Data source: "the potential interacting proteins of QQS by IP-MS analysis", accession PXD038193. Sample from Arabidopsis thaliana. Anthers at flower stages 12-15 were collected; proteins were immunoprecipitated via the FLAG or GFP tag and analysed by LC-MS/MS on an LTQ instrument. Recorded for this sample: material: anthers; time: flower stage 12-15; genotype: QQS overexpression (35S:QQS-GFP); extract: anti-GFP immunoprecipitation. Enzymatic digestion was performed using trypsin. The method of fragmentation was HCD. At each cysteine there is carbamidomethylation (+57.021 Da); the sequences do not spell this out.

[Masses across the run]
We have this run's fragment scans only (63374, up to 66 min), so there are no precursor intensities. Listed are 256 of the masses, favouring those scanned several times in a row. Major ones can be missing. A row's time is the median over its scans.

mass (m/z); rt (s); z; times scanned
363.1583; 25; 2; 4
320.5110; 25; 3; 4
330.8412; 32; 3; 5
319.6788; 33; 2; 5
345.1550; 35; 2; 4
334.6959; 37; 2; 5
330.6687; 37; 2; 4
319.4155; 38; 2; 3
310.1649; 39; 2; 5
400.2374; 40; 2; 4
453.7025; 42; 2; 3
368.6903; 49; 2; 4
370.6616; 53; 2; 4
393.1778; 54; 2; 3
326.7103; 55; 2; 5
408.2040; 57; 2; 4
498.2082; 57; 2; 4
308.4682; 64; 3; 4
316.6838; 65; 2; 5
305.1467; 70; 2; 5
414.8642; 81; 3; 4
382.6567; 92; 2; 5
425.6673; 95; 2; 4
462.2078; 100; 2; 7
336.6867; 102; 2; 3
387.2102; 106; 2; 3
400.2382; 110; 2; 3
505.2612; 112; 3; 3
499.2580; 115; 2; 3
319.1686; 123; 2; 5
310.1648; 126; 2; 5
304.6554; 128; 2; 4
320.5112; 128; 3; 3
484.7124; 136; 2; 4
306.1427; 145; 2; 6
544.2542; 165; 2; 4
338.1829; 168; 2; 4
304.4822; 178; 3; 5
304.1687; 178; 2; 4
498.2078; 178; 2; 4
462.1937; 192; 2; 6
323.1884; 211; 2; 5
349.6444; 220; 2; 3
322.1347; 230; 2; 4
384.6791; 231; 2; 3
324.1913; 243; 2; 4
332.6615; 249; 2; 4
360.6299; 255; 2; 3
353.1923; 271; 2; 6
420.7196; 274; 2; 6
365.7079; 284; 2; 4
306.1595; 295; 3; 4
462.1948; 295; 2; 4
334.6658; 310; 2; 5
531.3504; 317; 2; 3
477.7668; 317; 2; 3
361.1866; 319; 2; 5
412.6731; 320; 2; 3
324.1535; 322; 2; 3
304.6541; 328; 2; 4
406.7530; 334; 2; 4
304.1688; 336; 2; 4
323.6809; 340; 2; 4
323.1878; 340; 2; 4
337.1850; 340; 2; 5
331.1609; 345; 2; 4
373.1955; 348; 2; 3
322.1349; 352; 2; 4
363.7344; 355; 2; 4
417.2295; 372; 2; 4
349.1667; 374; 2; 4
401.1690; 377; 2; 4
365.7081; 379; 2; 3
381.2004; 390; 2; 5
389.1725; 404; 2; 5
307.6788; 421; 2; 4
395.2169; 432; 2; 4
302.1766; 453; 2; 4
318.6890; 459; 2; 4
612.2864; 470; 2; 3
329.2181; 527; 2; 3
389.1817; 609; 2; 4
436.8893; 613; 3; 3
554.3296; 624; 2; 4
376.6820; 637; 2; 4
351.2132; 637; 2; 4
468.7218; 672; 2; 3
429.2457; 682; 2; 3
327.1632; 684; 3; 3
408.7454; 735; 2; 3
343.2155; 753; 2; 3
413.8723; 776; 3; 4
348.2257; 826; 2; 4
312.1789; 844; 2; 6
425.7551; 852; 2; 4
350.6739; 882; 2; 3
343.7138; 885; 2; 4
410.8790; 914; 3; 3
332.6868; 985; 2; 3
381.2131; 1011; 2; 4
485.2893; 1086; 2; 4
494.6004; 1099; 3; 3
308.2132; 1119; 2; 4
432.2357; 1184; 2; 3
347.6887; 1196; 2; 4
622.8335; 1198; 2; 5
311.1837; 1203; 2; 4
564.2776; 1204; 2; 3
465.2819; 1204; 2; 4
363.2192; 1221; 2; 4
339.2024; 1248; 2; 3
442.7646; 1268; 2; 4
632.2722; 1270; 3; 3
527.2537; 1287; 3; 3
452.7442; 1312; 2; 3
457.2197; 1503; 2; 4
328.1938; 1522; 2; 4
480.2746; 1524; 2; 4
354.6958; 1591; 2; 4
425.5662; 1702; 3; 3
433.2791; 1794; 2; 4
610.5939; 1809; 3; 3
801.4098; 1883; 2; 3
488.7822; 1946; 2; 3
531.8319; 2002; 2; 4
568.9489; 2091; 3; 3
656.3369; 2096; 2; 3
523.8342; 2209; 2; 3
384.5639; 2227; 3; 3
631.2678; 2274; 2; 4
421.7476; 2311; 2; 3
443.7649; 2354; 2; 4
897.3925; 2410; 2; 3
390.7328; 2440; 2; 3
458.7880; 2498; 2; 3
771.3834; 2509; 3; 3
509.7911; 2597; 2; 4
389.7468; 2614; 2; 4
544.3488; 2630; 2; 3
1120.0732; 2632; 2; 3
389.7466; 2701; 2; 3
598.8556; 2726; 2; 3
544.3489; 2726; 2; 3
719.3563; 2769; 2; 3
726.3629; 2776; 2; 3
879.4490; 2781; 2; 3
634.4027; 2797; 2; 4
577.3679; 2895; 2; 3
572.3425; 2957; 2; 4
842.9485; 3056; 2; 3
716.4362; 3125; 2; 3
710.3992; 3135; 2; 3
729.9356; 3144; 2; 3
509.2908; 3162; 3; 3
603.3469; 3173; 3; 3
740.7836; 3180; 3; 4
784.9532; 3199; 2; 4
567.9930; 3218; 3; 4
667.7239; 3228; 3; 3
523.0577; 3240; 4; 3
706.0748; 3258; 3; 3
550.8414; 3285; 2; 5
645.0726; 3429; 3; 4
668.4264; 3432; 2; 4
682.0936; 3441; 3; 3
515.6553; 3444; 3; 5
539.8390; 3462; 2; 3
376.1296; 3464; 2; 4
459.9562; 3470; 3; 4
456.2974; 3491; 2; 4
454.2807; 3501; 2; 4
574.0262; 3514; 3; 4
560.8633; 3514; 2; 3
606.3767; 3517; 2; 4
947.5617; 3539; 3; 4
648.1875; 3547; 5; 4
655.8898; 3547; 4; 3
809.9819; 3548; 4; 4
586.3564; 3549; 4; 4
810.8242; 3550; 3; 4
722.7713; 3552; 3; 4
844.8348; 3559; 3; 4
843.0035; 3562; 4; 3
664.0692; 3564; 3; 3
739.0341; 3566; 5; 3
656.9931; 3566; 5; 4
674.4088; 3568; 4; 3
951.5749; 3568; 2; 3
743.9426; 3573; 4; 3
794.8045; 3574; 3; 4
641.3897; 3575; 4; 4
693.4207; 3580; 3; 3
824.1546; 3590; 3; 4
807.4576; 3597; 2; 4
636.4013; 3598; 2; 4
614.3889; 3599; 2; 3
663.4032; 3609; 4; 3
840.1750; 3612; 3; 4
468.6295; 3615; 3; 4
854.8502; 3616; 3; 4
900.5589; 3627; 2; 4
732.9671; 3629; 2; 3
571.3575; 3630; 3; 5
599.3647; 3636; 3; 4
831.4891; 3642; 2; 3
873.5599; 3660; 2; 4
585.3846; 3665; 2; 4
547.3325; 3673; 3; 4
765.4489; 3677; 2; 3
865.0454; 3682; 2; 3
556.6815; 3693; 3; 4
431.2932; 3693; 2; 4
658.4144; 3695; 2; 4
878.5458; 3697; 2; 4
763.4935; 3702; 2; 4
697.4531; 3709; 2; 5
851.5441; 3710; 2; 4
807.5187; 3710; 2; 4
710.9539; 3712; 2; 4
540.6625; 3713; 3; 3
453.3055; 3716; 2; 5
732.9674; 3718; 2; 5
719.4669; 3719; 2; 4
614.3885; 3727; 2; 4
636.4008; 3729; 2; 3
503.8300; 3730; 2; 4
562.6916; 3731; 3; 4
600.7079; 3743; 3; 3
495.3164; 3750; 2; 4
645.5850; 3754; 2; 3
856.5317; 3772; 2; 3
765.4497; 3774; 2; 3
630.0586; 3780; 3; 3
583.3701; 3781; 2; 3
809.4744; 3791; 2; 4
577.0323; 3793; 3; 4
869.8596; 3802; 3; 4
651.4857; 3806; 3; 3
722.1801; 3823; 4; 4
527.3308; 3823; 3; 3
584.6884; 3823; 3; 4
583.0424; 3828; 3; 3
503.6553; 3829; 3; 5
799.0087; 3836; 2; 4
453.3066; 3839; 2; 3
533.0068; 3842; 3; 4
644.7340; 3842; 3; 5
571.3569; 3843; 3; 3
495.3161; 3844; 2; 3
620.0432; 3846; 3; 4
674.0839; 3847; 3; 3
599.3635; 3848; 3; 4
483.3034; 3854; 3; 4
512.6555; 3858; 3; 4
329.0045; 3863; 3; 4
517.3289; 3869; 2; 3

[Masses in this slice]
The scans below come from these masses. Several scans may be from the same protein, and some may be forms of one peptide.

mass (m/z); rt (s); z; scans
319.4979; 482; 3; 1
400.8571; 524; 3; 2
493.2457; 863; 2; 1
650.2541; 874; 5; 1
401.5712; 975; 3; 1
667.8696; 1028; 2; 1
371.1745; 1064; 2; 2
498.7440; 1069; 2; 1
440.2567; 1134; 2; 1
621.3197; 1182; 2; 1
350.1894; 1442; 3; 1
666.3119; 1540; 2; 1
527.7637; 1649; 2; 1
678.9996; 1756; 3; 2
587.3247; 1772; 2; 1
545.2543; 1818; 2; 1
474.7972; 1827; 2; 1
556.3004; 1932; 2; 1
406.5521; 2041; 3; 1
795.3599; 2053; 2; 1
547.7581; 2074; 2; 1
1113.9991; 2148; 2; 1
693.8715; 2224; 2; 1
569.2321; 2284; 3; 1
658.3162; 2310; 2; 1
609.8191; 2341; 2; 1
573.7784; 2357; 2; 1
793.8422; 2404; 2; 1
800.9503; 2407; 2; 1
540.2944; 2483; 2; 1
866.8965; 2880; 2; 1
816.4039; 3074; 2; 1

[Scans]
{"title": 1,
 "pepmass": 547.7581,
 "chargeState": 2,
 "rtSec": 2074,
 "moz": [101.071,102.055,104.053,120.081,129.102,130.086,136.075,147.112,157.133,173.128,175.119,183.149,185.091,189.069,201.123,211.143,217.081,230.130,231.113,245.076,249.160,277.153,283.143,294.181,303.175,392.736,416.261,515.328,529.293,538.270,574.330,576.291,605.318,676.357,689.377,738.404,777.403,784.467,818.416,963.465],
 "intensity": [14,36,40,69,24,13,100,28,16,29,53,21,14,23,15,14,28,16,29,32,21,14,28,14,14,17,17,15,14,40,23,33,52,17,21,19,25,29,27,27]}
Putative peptide: MGETAPFWR
Certainty: very high
Source protein: Acetolactate synthase small subunit 2, chloroplastic (AHASS2, Q9FFF4)
Marked peaks:
175.119 y(1)
605.318 y(4)
676.357 y(5)
777.403 y(6)
963.465 y(8)
189.069 b(2)
102.055 E immonium
104.053 M immonium
120.081 F immonium

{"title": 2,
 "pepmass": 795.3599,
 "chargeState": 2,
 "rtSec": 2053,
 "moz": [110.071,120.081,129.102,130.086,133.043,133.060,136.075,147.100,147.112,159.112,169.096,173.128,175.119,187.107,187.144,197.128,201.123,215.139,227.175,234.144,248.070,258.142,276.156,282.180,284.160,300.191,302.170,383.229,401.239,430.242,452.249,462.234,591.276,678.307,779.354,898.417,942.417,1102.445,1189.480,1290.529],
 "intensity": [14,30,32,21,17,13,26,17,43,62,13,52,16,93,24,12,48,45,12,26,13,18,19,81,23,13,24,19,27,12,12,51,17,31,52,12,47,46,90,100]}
Putative peptide: VSITSCYTSEWEK
Certainty: very high
Source protein: Methionine--tRNA ligase, cytoplasmic (At4g13780, Q9SVN5)
Marked peaks:
147.112 y(1)
276.156 y(2)
462.234 y(3)
591.276 y(4)
678.307 y(5)
779.354 y(6)
942.417 y(7)
1102.445 y(8)
1189.480 y(9)
1290.529 y(10)
187.107 b(2)
300.191 b(3)
401.239 b(4)
129.102 y(1)-H2O
130.086 y(1)-NH3
258.142 y(2)-H2O
169.096 b(2)-H2O
282.180 b(3)-H2O
383.229 b(4)-H2O
159.112 a(2)
173.128 int SI-CO
187.144 int IT-CO
197.128 int IT-H2O
201.123 int SI
215.139 int IT
248.070 int SC
284.160 int SIT-H2O
302.170 int SIT
133.043 C(cam) immonium
136.075 Y immonium

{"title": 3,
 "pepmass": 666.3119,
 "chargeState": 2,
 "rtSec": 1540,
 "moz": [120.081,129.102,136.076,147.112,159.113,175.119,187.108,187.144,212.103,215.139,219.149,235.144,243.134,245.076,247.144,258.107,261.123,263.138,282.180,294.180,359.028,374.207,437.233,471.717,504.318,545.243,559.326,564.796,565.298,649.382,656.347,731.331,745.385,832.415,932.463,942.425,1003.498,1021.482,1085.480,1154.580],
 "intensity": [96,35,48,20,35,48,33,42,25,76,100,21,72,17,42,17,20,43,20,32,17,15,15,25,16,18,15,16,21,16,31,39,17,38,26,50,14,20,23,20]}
Putative peptide: FVAEYVEAM[Oxidation]EK
Certainty: low
Lower-ranked matches: IEFPNPNEESR - very low
Source protein: Methionine--tRNA ligase, cytoplasmic (At4g13780, Q9SVN5), if the peptide is right
Marked peaks for the first candidate:
147.112 y(1)
1085.480 y(9)
247.144 b(2)
129.102 y(1)-H2O
1021.482 y(9)-CH4SO
219.149 a(2)
120.081 F immonium
136.076 Y immonium

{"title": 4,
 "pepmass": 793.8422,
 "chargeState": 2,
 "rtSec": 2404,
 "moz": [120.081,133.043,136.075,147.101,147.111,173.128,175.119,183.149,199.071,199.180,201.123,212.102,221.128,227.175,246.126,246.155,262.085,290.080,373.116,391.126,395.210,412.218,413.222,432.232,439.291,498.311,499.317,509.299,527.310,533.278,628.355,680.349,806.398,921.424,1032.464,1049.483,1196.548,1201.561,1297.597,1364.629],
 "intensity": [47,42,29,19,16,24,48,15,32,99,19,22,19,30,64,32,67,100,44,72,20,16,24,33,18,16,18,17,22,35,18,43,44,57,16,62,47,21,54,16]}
Putative peptide: CETFQDCLTWAR
Certainty: very high
Source protein: Ubiquitin-activating enzyme E1 1 (UBA1, P93028)
Marked peaks:
175.119 y(1)
246.155 y(2)
432.232 y(3)
533.278 y(4)
806.398 y(6)
921.424 y(7)
1049.483 y(8)
1196.548 y(9)
1297.597 y(10)
290.080 b(2)
391.126 b(3)
628.355 y(5)-H2O
1032.464 y(8)-NH3
373.116 b(3)-H2O
133.043 a(1)
262.085 a(2)
120.081 F immonium

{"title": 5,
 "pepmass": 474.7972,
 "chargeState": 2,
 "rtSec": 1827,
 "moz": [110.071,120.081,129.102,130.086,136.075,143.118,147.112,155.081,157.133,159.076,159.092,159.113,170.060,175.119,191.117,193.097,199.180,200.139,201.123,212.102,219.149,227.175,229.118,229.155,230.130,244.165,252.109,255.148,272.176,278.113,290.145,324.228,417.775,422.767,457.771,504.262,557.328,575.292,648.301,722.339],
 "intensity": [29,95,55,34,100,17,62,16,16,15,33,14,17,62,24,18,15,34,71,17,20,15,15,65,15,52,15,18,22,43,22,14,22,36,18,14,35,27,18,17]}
Putative peptide: NPGPILLPK
Certainty: high
Source protein: soluble epoxide hydrolase (AN1_LOCUS18272, A0A654FPT3)
Marked peaks:
147.112 y(1)
244.165 y(2)
417.775 y(8)++
212.102 b(2)
129.102 y(1)-H2O
130.086 y(1)-NH3

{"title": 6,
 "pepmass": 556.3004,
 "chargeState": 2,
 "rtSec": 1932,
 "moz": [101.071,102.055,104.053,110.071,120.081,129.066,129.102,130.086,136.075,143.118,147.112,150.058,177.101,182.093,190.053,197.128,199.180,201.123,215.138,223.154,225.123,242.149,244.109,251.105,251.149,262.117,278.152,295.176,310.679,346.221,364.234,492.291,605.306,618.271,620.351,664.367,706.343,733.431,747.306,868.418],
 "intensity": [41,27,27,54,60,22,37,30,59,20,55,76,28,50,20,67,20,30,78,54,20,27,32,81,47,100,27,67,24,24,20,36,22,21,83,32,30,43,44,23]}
Putative peptide: HILQQLQTM
Certainty: very high
Source protein: Small ribosomal subunit protein eS19x (RPS19C, Q9FNP8)
Marked peaks:
150.058 y(1)
251.105 y(2)
251.149 b(2)
364.234 b(3)
492.291 b(4)
620.351 b(5)
310.679 b(5)++
733.431 b(6)
346.221 b(3)-H2O
223.154 a(2)
101.071 Q immonium
104.053 M immonium
110.071 H immonium

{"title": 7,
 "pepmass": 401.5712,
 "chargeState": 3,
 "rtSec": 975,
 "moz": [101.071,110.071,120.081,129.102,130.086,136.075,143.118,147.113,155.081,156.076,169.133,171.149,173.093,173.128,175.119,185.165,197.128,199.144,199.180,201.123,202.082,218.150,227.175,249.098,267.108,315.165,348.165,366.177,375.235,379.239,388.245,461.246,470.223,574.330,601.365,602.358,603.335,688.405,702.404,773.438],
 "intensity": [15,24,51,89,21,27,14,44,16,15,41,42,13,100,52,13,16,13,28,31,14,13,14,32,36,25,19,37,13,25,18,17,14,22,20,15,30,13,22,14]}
Putative peptide: TVTKEEALAIK
Certainty: high
Source protein: Large ribosomal subunit protein uL4z (RPL4A, Q9SF40)
Marked peaks:
147.113 y(1)
773.438 y(7)
201.123 b(2)
129.102 y(1)-H2O
130.086 y(1)-NH3
173.128 a(2)

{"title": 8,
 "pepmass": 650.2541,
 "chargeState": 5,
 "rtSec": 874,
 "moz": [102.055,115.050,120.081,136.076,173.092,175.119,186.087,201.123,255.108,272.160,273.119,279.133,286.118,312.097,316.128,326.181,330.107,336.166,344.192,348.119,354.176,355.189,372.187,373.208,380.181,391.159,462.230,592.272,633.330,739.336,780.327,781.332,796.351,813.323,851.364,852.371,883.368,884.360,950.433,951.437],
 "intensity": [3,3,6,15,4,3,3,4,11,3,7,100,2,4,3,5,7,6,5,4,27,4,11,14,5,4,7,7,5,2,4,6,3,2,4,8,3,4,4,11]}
Putative peptide: unassigned

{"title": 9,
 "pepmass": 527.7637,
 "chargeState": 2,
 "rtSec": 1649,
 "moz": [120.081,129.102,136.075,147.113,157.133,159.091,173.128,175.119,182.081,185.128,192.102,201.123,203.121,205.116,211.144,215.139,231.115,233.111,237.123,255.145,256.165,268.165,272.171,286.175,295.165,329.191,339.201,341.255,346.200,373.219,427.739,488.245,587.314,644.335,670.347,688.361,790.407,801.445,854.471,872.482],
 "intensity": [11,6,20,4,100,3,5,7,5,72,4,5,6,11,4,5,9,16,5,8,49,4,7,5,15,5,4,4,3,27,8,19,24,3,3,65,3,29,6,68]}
Putative peptide: YTLQWESK
Certainty: high
Source protein: Transmembrane/coiled-coil protein (DUF726) (At4g36210, B3H797)
Marked peaks:
147.113 y(1)
790.407 y(6)
129.102 y(1)-H2O
488.245 b(4)-H2O
237.123 a(2)
136.075 Y immonium
159.091 W immonium

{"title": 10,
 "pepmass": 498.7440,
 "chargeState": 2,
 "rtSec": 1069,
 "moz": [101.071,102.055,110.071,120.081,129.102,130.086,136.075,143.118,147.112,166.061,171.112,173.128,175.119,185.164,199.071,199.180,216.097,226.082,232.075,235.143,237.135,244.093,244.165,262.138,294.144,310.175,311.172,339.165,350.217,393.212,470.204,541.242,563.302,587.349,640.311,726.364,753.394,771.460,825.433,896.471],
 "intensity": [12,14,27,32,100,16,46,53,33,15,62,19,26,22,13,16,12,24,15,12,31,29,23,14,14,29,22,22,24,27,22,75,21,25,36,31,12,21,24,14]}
Putative peptide: ENLVACYK
Certainty: very high
Source protein: Methionine--tRNA ligase, cytoplasmic (At4g13780, Q9SVN5)
Marked peaks:
147.112 y(1)
310.175 y(2)
470.204 y(3)
541.242 y(4)
640.311 y(5)
753.394 y(6)
244.093 b(2)
129.102 y(1)-H2O
130.086 y(1)-NH3
226.082 b(2)-H2O
339.165 b(3)-H2O
102.055 a(1)
216.097 a(2)
136.075 Y immonium

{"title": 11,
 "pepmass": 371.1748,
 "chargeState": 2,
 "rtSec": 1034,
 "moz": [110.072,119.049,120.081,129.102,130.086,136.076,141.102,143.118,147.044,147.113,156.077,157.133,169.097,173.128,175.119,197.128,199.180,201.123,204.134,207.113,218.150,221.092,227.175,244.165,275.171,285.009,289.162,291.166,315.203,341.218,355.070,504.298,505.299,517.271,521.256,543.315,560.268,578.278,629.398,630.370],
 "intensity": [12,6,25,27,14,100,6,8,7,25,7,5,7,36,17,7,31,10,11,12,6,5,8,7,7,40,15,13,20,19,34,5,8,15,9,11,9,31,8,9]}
Putative peptide: YGTEGSK
Certainty: high
Source protein: Large ribosomal subunit protein uL4z (RPL4A, Q9SF40)
Marked peaks:
147.113 y(1)
291.166 y(3)
521.256 y(5)
578.278 y(6)
221.092 b(2)
129.102 y(1)-H2O
130.086 y(1)-NH3
560.268 y(6)-H2O
136.076 Y immonium

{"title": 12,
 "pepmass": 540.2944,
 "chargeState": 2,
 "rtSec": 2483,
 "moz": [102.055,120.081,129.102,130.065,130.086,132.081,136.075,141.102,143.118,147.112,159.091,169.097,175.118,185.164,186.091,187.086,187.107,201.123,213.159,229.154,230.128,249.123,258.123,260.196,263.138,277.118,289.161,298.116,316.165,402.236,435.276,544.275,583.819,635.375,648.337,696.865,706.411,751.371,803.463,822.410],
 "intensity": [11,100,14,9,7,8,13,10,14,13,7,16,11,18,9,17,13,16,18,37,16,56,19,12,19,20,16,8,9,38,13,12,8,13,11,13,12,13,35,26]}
Putative peptide: FEPAFVELK
Certainty: very high
Source protein: NAD(P)-binding Rossmann-fold superfamily protein (At3g20790, A0A384L043)
Marked peaks:
147.112 y(1)
260.196 y(2)
635.375 y(5)
706.411 y(6)
803.463 y(7)
402.236 y(7)++
277.118 b(2)
129.102 y(1)-H2O
130.086 y(1)-NH3
249.123 a(2)
141.102 int PA-CO
169.097 int PA
316.165 int PAF
544.275 int PAFVE
102.055 E immonium
120.081 F immonium

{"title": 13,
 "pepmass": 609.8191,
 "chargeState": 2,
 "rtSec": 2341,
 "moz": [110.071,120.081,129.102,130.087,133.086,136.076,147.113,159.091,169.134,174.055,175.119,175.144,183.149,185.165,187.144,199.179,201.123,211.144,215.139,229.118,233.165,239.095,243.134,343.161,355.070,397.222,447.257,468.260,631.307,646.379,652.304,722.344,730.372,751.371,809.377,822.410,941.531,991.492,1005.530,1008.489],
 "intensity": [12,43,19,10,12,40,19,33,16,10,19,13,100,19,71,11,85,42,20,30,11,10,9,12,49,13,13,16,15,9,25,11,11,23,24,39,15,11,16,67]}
Putative peptide: PIWAVAENYR
Certainty: very high
Source protein: NAD(P)-binding Rossmann-fold superfamily protein (At3g20790, A0A384L043)
Marked peaks:
175.119 y(1)
652.304 y(5)
751.371 y(6)
822.410 y(7)
1008.489 y(8)
211.144 b(2)
397.222 b(3)
468.260 b(4)
183.149 a(2)
136.076 Y immonium
159.091 W immonium

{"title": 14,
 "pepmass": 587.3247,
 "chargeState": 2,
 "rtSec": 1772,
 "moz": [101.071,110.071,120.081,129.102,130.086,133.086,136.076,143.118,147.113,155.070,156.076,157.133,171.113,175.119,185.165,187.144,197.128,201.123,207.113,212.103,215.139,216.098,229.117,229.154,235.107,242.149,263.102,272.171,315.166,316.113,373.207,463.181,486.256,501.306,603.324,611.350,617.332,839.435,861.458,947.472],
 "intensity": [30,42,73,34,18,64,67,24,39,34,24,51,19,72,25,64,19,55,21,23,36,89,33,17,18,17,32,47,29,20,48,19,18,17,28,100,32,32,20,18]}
Putative peptide: AIQTTNAWLR
Certainty: low
Source protein: Methionine--tRNA ligase, cytoplasmic (At4g13780, Q9SVN5), if the peptide is right
Marked peaks:
175.119 y(1)
861.458 y(7)
486.256 y(8)-H2O++
157.133 a(2)
101.071 Q immonium

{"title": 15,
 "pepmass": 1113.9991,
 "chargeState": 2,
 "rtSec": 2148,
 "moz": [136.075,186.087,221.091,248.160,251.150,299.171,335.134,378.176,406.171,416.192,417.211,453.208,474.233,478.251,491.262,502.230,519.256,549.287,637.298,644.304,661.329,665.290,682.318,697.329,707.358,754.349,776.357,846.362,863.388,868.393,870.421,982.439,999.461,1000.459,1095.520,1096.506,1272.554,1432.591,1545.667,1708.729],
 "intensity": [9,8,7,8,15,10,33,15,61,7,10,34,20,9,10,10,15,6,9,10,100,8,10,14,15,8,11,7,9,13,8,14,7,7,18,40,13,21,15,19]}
Putative peptide: GYNAIYICGTDEYGTATETK
Certainty: very high
Source protein: Methionine--tRNA ligase, cytoplasmic (At4g13780, Q9SVN5)
Marked peaks:
248.160 y(2)
478.251 y(4)
549.287 y(5)
707.358 y(7)
870.421 y(8)
999.461 y(9)
1272.554 y(12)
1432.591 y(13)
1545.667 y(14)
1708.729 y(15)
221.091 b(2)
335.134 b(3)
406.171 b(4)
519.256 b(5)
682.318 b(6)
982.439 y(9)-NH3
846.362 y(15)-NH3++
502.230 b(5)-NH3
665.290 b(6)-NH3
378.176 a(4)
491.262 a(5)
186.087 int NA
299.171 int NAI
136.075 Y immonium
1000.459 y(9) isotope

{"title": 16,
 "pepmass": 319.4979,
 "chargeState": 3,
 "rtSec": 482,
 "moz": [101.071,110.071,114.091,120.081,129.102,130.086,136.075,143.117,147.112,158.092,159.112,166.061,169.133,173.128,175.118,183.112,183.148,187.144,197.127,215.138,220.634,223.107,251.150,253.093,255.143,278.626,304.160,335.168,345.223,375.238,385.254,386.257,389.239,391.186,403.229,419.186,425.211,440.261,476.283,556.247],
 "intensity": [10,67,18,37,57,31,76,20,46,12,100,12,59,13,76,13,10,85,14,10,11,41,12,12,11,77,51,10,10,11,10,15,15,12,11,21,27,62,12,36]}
Putative peptide: SVTLHDER
Certainty: very high
Source protein: Ubiquitin-activating enzyme E1 1 (UBA1, P93028)
Marked peaks:
175.118 y(1)
304.160 y(2)
419.186 y(3)
556.247 y(4)
278.626 y(4)++
335.168 y(5)++
158.092 y(1)-NH3
159.112 a(2)
110.071 H immonium

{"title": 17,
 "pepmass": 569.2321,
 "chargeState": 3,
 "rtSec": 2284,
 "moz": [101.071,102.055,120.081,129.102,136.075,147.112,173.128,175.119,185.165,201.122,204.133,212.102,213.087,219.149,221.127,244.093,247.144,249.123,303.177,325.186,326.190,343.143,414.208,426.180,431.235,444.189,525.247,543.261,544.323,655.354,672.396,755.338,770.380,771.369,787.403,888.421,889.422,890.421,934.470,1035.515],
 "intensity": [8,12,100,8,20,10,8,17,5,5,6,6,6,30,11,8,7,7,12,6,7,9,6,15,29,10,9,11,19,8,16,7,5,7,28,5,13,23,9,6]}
Putative peptide: none found

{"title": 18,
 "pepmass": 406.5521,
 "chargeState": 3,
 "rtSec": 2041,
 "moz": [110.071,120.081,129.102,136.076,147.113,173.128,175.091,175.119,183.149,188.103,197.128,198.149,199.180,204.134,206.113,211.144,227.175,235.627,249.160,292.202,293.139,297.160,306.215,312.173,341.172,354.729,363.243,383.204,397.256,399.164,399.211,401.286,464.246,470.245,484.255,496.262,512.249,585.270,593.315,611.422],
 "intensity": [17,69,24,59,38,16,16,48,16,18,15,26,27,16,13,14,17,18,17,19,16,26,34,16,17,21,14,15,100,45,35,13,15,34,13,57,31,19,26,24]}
Putative peptide: PWDILPPSHR
Certainty: very high
Source protein: Methionine--tRNA ligase, cytoplasmic (At4g13780, Q9SVN5)
Marked peaks:
175.119 y(1)
312.173 y(2)
399.211 y(3)
496.262 y(4)
593.315 y(5)
297.160 y(5)++
399.164 b(3)
512.249 b(4)
484.255 a(4)
110.071 H immonium

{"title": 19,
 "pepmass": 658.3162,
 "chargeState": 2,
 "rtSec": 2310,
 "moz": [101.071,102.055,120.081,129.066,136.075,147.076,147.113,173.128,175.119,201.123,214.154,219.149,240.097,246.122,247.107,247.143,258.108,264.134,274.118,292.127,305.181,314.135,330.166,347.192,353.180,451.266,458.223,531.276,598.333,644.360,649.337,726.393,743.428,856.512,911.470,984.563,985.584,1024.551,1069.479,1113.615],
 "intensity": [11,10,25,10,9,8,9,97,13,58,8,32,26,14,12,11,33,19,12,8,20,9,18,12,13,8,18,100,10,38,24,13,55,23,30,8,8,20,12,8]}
Putative peptide: FVAEYVEAMEK
Certainty: low
Source protein: Methionine--tRNA ligase, cytoplasmic (At4g13780, Q9SVN5), if the peptide is right
Marked peaks:
147.113 y(1)
1069.479 y(9)
247.143 b(2)
219.149 a(2)
102.055 E immonium
120.081 F immonium
136.075 Y immonium
Looks chimeric with: SLEQIVLPESAK (2+), giving b(2) 201.123, y(3) 305.181, b(3) 330.166, b(4) 458.223, y(5) 531.276, y(6) 644.360, y(7) 743.428, y(8) 856.512, y(10) 1113.615

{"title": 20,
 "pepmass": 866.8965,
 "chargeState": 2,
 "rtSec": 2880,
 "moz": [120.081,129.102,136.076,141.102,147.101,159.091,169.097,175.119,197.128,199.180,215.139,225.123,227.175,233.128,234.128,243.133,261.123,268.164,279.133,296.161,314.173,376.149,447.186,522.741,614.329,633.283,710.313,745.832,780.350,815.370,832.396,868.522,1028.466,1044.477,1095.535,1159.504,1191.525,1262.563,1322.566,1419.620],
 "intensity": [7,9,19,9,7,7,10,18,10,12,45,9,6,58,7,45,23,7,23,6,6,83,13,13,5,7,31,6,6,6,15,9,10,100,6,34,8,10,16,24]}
Putative peptide: ELAPYDPDW[Dioxidation]YYIR
Certainty: high
Source protein: Small ribosomal subunit protein eS19x (RPS19C, Q9FNP8) (or a close relative)
Marked peaks:
175.119 y(1)
614.329 y(4)
832.396 y(5)
1044.477 y(7)
522.741 y(7)++
1159.504 y(8)
1322.566 y(9)
1419.620 y(10)
710.313 y(10)++
745.832 y(11)++
243.133 b(2)
314.173 b(3)
815.370 y(5)-NH3
225.123 b(2)-H2O
296.161 b(3)-H2O
215.139 a(2)
141.102 int AP-CO
169.097 int AP
233.128 int PY-CO
261.123 int PY
376.149 int PYD
447.186 int APYD
136.076 Y immonium
159.091 W immonium

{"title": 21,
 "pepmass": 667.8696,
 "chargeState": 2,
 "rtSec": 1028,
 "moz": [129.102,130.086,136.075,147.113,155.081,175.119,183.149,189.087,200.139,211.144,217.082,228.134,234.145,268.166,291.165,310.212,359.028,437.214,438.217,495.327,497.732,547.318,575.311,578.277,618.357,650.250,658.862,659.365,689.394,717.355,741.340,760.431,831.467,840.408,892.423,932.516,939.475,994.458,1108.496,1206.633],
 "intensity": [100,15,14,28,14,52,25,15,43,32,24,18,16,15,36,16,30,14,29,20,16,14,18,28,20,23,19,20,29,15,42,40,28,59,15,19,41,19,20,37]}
Against scan 11, this peptide measures about 593.39 Da heavier. Shared peaks include scan 11's y(1), y(3) and y(6).
Putative peptide: KGPLVVYGTEGSK
Certainty: very high
Source protein: Large ribosomal subunit protein uL4z (RPL4A, Q9SF40)
Marked peaks:
147.113 y(1)
234.145 y(2)
291.165 y(3)
578.277 y(6)
741.340 y(7)
840.408 y(8)
939.475 y(9)
575.311 y(11)++
1206.633 y(12)
495.327 b(5)
129.102 y(1)-H2O
130.086 y(1)-NH3
658.862 precursor-H2O++
268.166 int GPL
310.212 int PLV
136.075 Y immonium
659.365 precursor-H2O++ isotope
Looks chimeric with: SESTTAAAAASTIR (2+), giving y(1) 175.119, b(2) 217.082, y(5) 547.318, y(6) 618.357, y(7) 689.394, y(8) 760.431, y(9) 831.467, y(10) 932.516

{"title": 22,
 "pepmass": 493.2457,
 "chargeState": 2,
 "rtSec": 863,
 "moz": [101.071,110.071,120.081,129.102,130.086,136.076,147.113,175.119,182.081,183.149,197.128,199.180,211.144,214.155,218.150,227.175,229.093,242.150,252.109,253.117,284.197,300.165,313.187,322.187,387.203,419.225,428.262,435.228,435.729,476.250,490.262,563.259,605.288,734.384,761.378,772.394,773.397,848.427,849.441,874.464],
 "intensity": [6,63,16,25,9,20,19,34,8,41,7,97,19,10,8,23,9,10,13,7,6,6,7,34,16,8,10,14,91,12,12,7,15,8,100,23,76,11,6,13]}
Putative peptide: HNLSPDFR
Certainty: very high
Source protein: Ubiquitin-activating enzyme E1 1 (UBA1, P93028)
Marked peaks:
175.119 y(1)
322.187 y(2)
734.384 y(6)
848.427 y(7)
252.109 b(2)
110.071 H immonium
120.081 F immonium

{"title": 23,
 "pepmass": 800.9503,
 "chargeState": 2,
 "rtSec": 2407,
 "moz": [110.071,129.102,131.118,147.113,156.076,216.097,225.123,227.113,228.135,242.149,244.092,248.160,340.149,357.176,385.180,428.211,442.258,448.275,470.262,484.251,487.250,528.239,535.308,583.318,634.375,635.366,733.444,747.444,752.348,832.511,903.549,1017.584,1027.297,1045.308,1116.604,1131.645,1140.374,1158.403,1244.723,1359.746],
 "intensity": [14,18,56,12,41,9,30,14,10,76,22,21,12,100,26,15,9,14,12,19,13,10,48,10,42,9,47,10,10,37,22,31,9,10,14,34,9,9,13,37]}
Putative peptide: LQDLNNAVVVSSLTK
Certainty: very high
Source protein: Ubiquitin-activating enzyme E1 1 (UBA1, P93028)
Marked peaks:
147.113 y(1)
248.160 y(2)
448.275 y(4)
535.308 y(5)
634.375 y(6)
733.444 y(7)
832.511 y(8)
903.549 y(9)
1017.584 y(10)
1244.723 y(12)
1359.746 y(13)
242.149 b(2)
357.176 b(3)
470.262 b(4)
129.102 y(1)-H2O
225.123 b(2)-NH3
340.149 b(3)-NH3
216.097 int QD-CO
228.135 int LN
244.092 int QD

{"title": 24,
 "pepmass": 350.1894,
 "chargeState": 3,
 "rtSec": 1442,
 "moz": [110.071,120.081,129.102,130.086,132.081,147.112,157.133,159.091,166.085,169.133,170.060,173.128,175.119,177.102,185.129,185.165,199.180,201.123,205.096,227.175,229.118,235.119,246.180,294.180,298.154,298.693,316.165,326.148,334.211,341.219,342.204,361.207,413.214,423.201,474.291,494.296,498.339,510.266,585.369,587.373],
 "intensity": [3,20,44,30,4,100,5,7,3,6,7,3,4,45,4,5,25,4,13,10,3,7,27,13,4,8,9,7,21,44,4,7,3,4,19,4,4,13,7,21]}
Putative peptide: WGVPVPHEK
Certainty: high
Source protein: Methionine--tRNA ligase, cytoplasmic (At4g13780, Q9SVN5)
Marked peaks:
147.112 y(1)
413.214 y(3)
510.266 y(4)
129.102 y(1)-H2O
130.086 y(1)-NH3
294.180 int PVP
110.071 H immonium
159.091 W immonium

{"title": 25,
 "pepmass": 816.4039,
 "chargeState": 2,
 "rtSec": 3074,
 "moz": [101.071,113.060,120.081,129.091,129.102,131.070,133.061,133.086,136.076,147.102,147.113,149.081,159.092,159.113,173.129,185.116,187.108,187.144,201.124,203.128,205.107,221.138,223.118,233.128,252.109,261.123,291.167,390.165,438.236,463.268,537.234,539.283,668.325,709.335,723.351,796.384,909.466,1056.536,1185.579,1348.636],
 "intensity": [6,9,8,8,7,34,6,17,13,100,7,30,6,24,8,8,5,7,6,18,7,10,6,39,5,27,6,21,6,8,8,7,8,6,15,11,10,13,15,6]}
Putative peptide: SVPYEFLQETFGSK
Certainty: very high
Source protein: Glutathione S-transferase U17 (GSTU17, Q9FUS8)
Marked peaks:
147.113 y(1)
291.167 y(3)
438.236 y(4)
539.283 y(5)
668.325 y(6)
796.384 y(7)
909.466 y(8)
1056.536 y(9)
1185.579 y(10)
1348.636 y(11)
723.351 y(12)++
187.108 b(2)
129.102 y(1)-H2O
159.113 a(2)
390.165 int PYE
537.234 int PYEF
101.071 Q immonium
120.081 F immonium
136.076 Y immonium

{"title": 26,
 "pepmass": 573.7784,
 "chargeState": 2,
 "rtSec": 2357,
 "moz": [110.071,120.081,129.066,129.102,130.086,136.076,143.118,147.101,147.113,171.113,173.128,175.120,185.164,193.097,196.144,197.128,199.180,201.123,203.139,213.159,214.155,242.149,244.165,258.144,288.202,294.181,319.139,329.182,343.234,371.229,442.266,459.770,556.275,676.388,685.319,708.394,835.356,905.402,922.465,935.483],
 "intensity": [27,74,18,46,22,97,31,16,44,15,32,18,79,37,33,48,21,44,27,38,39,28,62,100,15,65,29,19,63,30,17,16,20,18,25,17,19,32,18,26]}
Putative peptide: QIGYEFDFK
Certainty: very high
Source protein: Protein kinase superfamily protein (At4g24810, F4JRQ4)
Marked peaks:
147.113 y(1)
294.181 y(2)
556.275 y(4)
685.319 y(5)
905.402 y(7)
242.149 b(2)
129.102 y(1)-H2O
130.086 y(1)-NH3
835.356 b(7)-H2O
214.155 a(2)
120.081 F immonium
136.076 Y immonium

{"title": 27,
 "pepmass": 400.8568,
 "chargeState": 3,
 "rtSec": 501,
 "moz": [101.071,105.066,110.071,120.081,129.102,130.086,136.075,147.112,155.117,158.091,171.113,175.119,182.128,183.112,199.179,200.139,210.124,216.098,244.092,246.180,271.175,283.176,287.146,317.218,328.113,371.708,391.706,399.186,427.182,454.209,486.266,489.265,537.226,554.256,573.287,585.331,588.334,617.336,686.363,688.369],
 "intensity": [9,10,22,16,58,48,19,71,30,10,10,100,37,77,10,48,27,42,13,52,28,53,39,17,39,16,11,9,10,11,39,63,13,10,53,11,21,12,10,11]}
Putative peptide: N[Deamidated]GSRPPHFCK
Certainty: low
Source protein: Small ribosomal subunit protein eS19x (RPS19C, Q9FNP8) (or a close relative), if the peptide is right
Marked peaks:
147.112 y(1)
454.209 y(3)
129.102 y(1)-H2O
130.086 y(1)-NH3
110.071 H immonium
120.081 F immonium

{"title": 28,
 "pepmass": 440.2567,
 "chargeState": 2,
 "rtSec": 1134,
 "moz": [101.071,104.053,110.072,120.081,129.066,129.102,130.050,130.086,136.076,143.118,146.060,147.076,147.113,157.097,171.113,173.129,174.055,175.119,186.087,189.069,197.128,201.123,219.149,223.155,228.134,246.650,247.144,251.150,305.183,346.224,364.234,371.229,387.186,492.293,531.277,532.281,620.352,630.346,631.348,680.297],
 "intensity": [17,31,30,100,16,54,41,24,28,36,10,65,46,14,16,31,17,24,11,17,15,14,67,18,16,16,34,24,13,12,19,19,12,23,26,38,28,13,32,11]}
Against scan 6, the neutral mass is about 232.09 Da lighter. Shared peaks include that scan's b(2), b(3), b(4) and b(5).
Putative peptide: HILQQLQ
Certainty: high
Source protein: Small ribosomal subunit protein eS19x (RPS19C, Q9FNP8)
Marked peaks:
147.076 y(1)
251.150 b(2)
364.234 b(3)
492.293 b(4)
246.650 b(4)++
620.352 b(5)
129.066 y(1)-H2O
130.050 y(1)-NH3
346.224 b(3)-H2O
223.155 a(2)
101.071 Q immonium
110.072 H immonium

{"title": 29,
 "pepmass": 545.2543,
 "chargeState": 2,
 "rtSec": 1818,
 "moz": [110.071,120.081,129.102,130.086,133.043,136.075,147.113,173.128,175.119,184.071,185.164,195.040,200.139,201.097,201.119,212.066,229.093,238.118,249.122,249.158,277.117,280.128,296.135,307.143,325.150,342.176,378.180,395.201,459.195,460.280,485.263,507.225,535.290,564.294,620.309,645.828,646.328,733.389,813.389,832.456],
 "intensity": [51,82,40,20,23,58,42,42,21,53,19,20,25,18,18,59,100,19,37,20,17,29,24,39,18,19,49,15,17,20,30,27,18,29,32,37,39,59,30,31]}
Putative peptide: FEDYFVNR
Certainty: high
Source protein: Ubiquitin-activating enzyme E1 1 (UBA1, P93028)
Marked peaks:
175.119 y(1)
535.290 y(4)
813.389 y(6)
277.117 b(2)
249.122 a(2)
120.081 F immonium
136.075 Y immonium
Looks chimeric with: NNIYGTHVLLEACK (3+), giving y(1) 147.113, b(2) 229.093, y(2) 307.143, b(3) 342.176, y(3) 378.180, y(4) 507.225, y(5) 620.309, y(6) 733.389, y(7) 832.456

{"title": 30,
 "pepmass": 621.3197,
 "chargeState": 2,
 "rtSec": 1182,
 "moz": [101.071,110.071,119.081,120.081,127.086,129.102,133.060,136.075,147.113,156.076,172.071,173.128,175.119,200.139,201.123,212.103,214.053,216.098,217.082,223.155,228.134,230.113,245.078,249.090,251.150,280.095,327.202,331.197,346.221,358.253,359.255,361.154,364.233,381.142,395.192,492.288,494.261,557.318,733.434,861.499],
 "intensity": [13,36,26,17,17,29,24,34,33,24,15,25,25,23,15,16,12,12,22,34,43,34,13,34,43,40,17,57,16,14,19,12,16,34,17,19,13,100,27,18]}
Against scan 6, this peptide measures about 130.04 Da heavier. Recurring here: that scan's b(2), b(3), b(4) and b(6). Shifted by that mass: scan 6's y(1) to 280.095 (y(2) here), y(2) to 381.142 (y(3) here).
Putative peptide: HILQQLQTM[Oxidation]N
Certainty: very high
Source protein: Small ribosomal subunit protein eS19x (RPS19C, Q9FNP8)
Marked peaks:
133.060 y(1)
280.095 y(2)
381.142 y(3)
251.150 b(2)
364.233 b(3)
492.288 b(4)
733.434 b(6)
861.499 b(7)
216.098 y(2)-CH4SO
346.221 b(3)-H2O
223.155 a(2)
101.071 Q immonium
110.071 H immonium

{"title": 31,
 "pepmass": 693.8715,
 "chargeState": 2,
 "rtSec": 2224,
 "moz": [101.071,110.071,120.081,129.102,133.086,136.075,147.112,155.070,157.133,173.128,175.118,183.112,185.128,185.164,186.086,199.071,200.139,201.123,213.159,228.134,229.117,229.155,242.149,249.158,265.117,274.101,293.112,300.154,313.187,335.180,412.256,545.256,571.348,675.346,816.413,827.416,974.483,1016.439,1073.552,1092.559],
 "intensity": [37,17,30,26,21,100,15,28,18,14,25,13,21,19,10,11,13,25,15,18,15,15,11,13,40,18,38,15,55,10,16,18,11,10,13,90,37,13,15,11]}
Putative peptide: unknown

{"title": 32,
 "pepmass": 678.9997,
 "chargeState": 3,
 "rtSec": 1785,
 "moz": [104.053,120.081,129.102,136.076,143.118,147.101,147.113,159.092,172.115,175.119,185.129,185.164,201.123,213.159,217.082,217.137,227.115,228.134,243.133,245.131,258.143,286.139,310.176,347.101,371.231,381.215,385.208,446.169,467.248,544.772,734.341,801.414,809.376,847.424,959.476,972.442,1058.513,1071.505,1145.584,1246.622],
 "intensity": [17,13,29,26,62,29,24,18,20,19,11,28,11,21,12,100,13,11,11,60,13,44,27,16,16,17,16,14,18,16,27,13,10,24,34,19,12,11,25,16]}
Putative peptide: MLVGCEVTSVSATTTHVDK
Certainty: high
Source protein: NAD(P)-binding Rossmann-fold superfamily protein (At3g20790, A0A384L043)
Marked peaks:
147.113 y(1)
801.414 y(7)
959.476 y(9)
1145.584 y(11)
1246.622 y(12)
245.131 b(2)
129.102 y(1)-H2O
809.376 y(15)-NH3++
1058.513 b(10)-H2O
217.137 a(2)
258.143 int VSA
347.101 int GCE
446.169 int VGCE
104.053 M immonium

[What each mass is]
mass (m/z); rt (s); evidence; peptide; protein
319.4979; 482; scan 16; SVTLHDER; UBA1
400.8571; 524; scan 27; N[Deamidated]GSRPPHFCK (only a guess); RPS19C (or a close relative), if the peptide is right
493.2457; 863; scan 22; HNLSPDFR; UBA1
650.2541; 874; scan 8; unassigned; -
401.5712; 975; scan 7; TVTKEEALAIK; RPL4A
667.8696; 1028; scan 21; KGPLVVYGTEGSK; RPL4A
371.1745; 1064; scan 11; YGTEGSK; RPL4A
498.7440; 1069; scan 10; ENLVACYK; At4g13780
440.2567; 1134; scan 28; HILQQLQ; RPS19C
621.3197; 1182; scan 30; HILQQLQTM[Oxidation]N; RPS19C
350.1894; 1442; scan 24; WGVPVPHEK; At4g13780
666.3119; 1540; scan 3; FVAEYVEAM[Oxidation]EK (uncertain); At4g13780, if the peptide is right
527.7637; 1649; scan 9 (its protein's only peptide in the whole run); YTLQWESK; Transmembrane/coiled-coil protein (DUF726) (B3H797) (rests on one peptide)
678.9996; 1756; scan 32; MLVGCEVTSVSATTTHVDK; NAD(P)-binding Rossmann-fold superfamily protein (A0A384L043)
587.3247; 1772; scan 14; AIQTTNAWLR (only a guess); At4g13780, if the peptide is right
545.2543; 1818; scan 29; FEDYFVNR; UBA1
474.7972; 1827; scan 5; NPGPILLPK; soluble epoxide hydrolase (A0A654FPT3)
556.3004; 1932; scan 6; HILQQLQTM; RPS19C
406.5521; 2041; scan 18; PWDILPPSHR; At4g13780
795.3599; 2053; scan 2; VSITSCYTSEWEK; At4g13780
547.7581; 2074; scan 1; MGETAPFWR; AHASS2
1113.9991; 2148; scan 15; GYNAIYICGTDEYGTATETK; At4g13780
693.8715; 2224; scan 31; unassigned; -
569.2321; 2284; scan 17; unassigned; -
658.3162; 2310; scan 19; FVAEYVEAMEK (uncertain); At4g13780, if the peptide is right
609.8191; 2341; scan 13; PIWAVAENYR; NAD(P)-binding Rossmann-fold superfamily protein (A0A384L043)
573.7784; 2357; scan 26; QIGYEFDFK; Protein kinase superfamily protein (F4JRQ4)
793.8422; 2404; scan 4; CETFQDCLTWAR; UBA1
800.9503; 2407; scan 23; LQDLNNAVVVSSLTK; UBA1
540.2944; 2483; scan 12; FEPAFVELK; NAD(P)-binding Rossmann-fold superfamily protein (A0A384L043)
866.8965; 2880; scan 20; ELAPYDPDW[Dioxidation]YYIR; RPS19C (or a close relative)
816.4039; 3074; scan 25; SVPYEFLQETFGSK; GSTU17

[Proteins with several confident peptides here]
- Scans 2, 10, 15, 18 and 24: 5 peptides of Methionine--tRNA ligase, cytoplasmic (At4g13780, Q9SVN5). These scans cover residues 55-74, 256-264, 281-293, 551-560 and 768-775 of its 797 residues. Scans 3, 14 and 19 may belong here too.
- Scans 4, 16, 22, 23 and 29: 5 peptides of Ubiquitin-activating enzyme E1 1 (UBA1, P93028). These scans cover residues 121-128, 158-172, 725-736, 739-746 and 867-874 of its 1080 residues.
- Scans 6, 20, 28 and 30: 4 peptides of Small ribosomal subunit protein eS19x (RPS19C, Q9FNP8). These scans cover residues 45-57 and 103-112 of its 143 residues. 1 of the peptides could also come from a close relative. Scan 27 may belong here too.
- Scans 7, 11 and 21: 3 peptides of Large ribosomal subunit protein uL4z (RPL4A, Q9SF40). These scans cover residues 210-222 and 366-376 of its 406 residues.
- Scans 12, 13 and 32: 3 peptides of NAD(P)-binding Rossmann-fold superfamily protein (At3g20790, A0A384L043). These scans cover residues 135-153 and 206-224 of its 355 residues.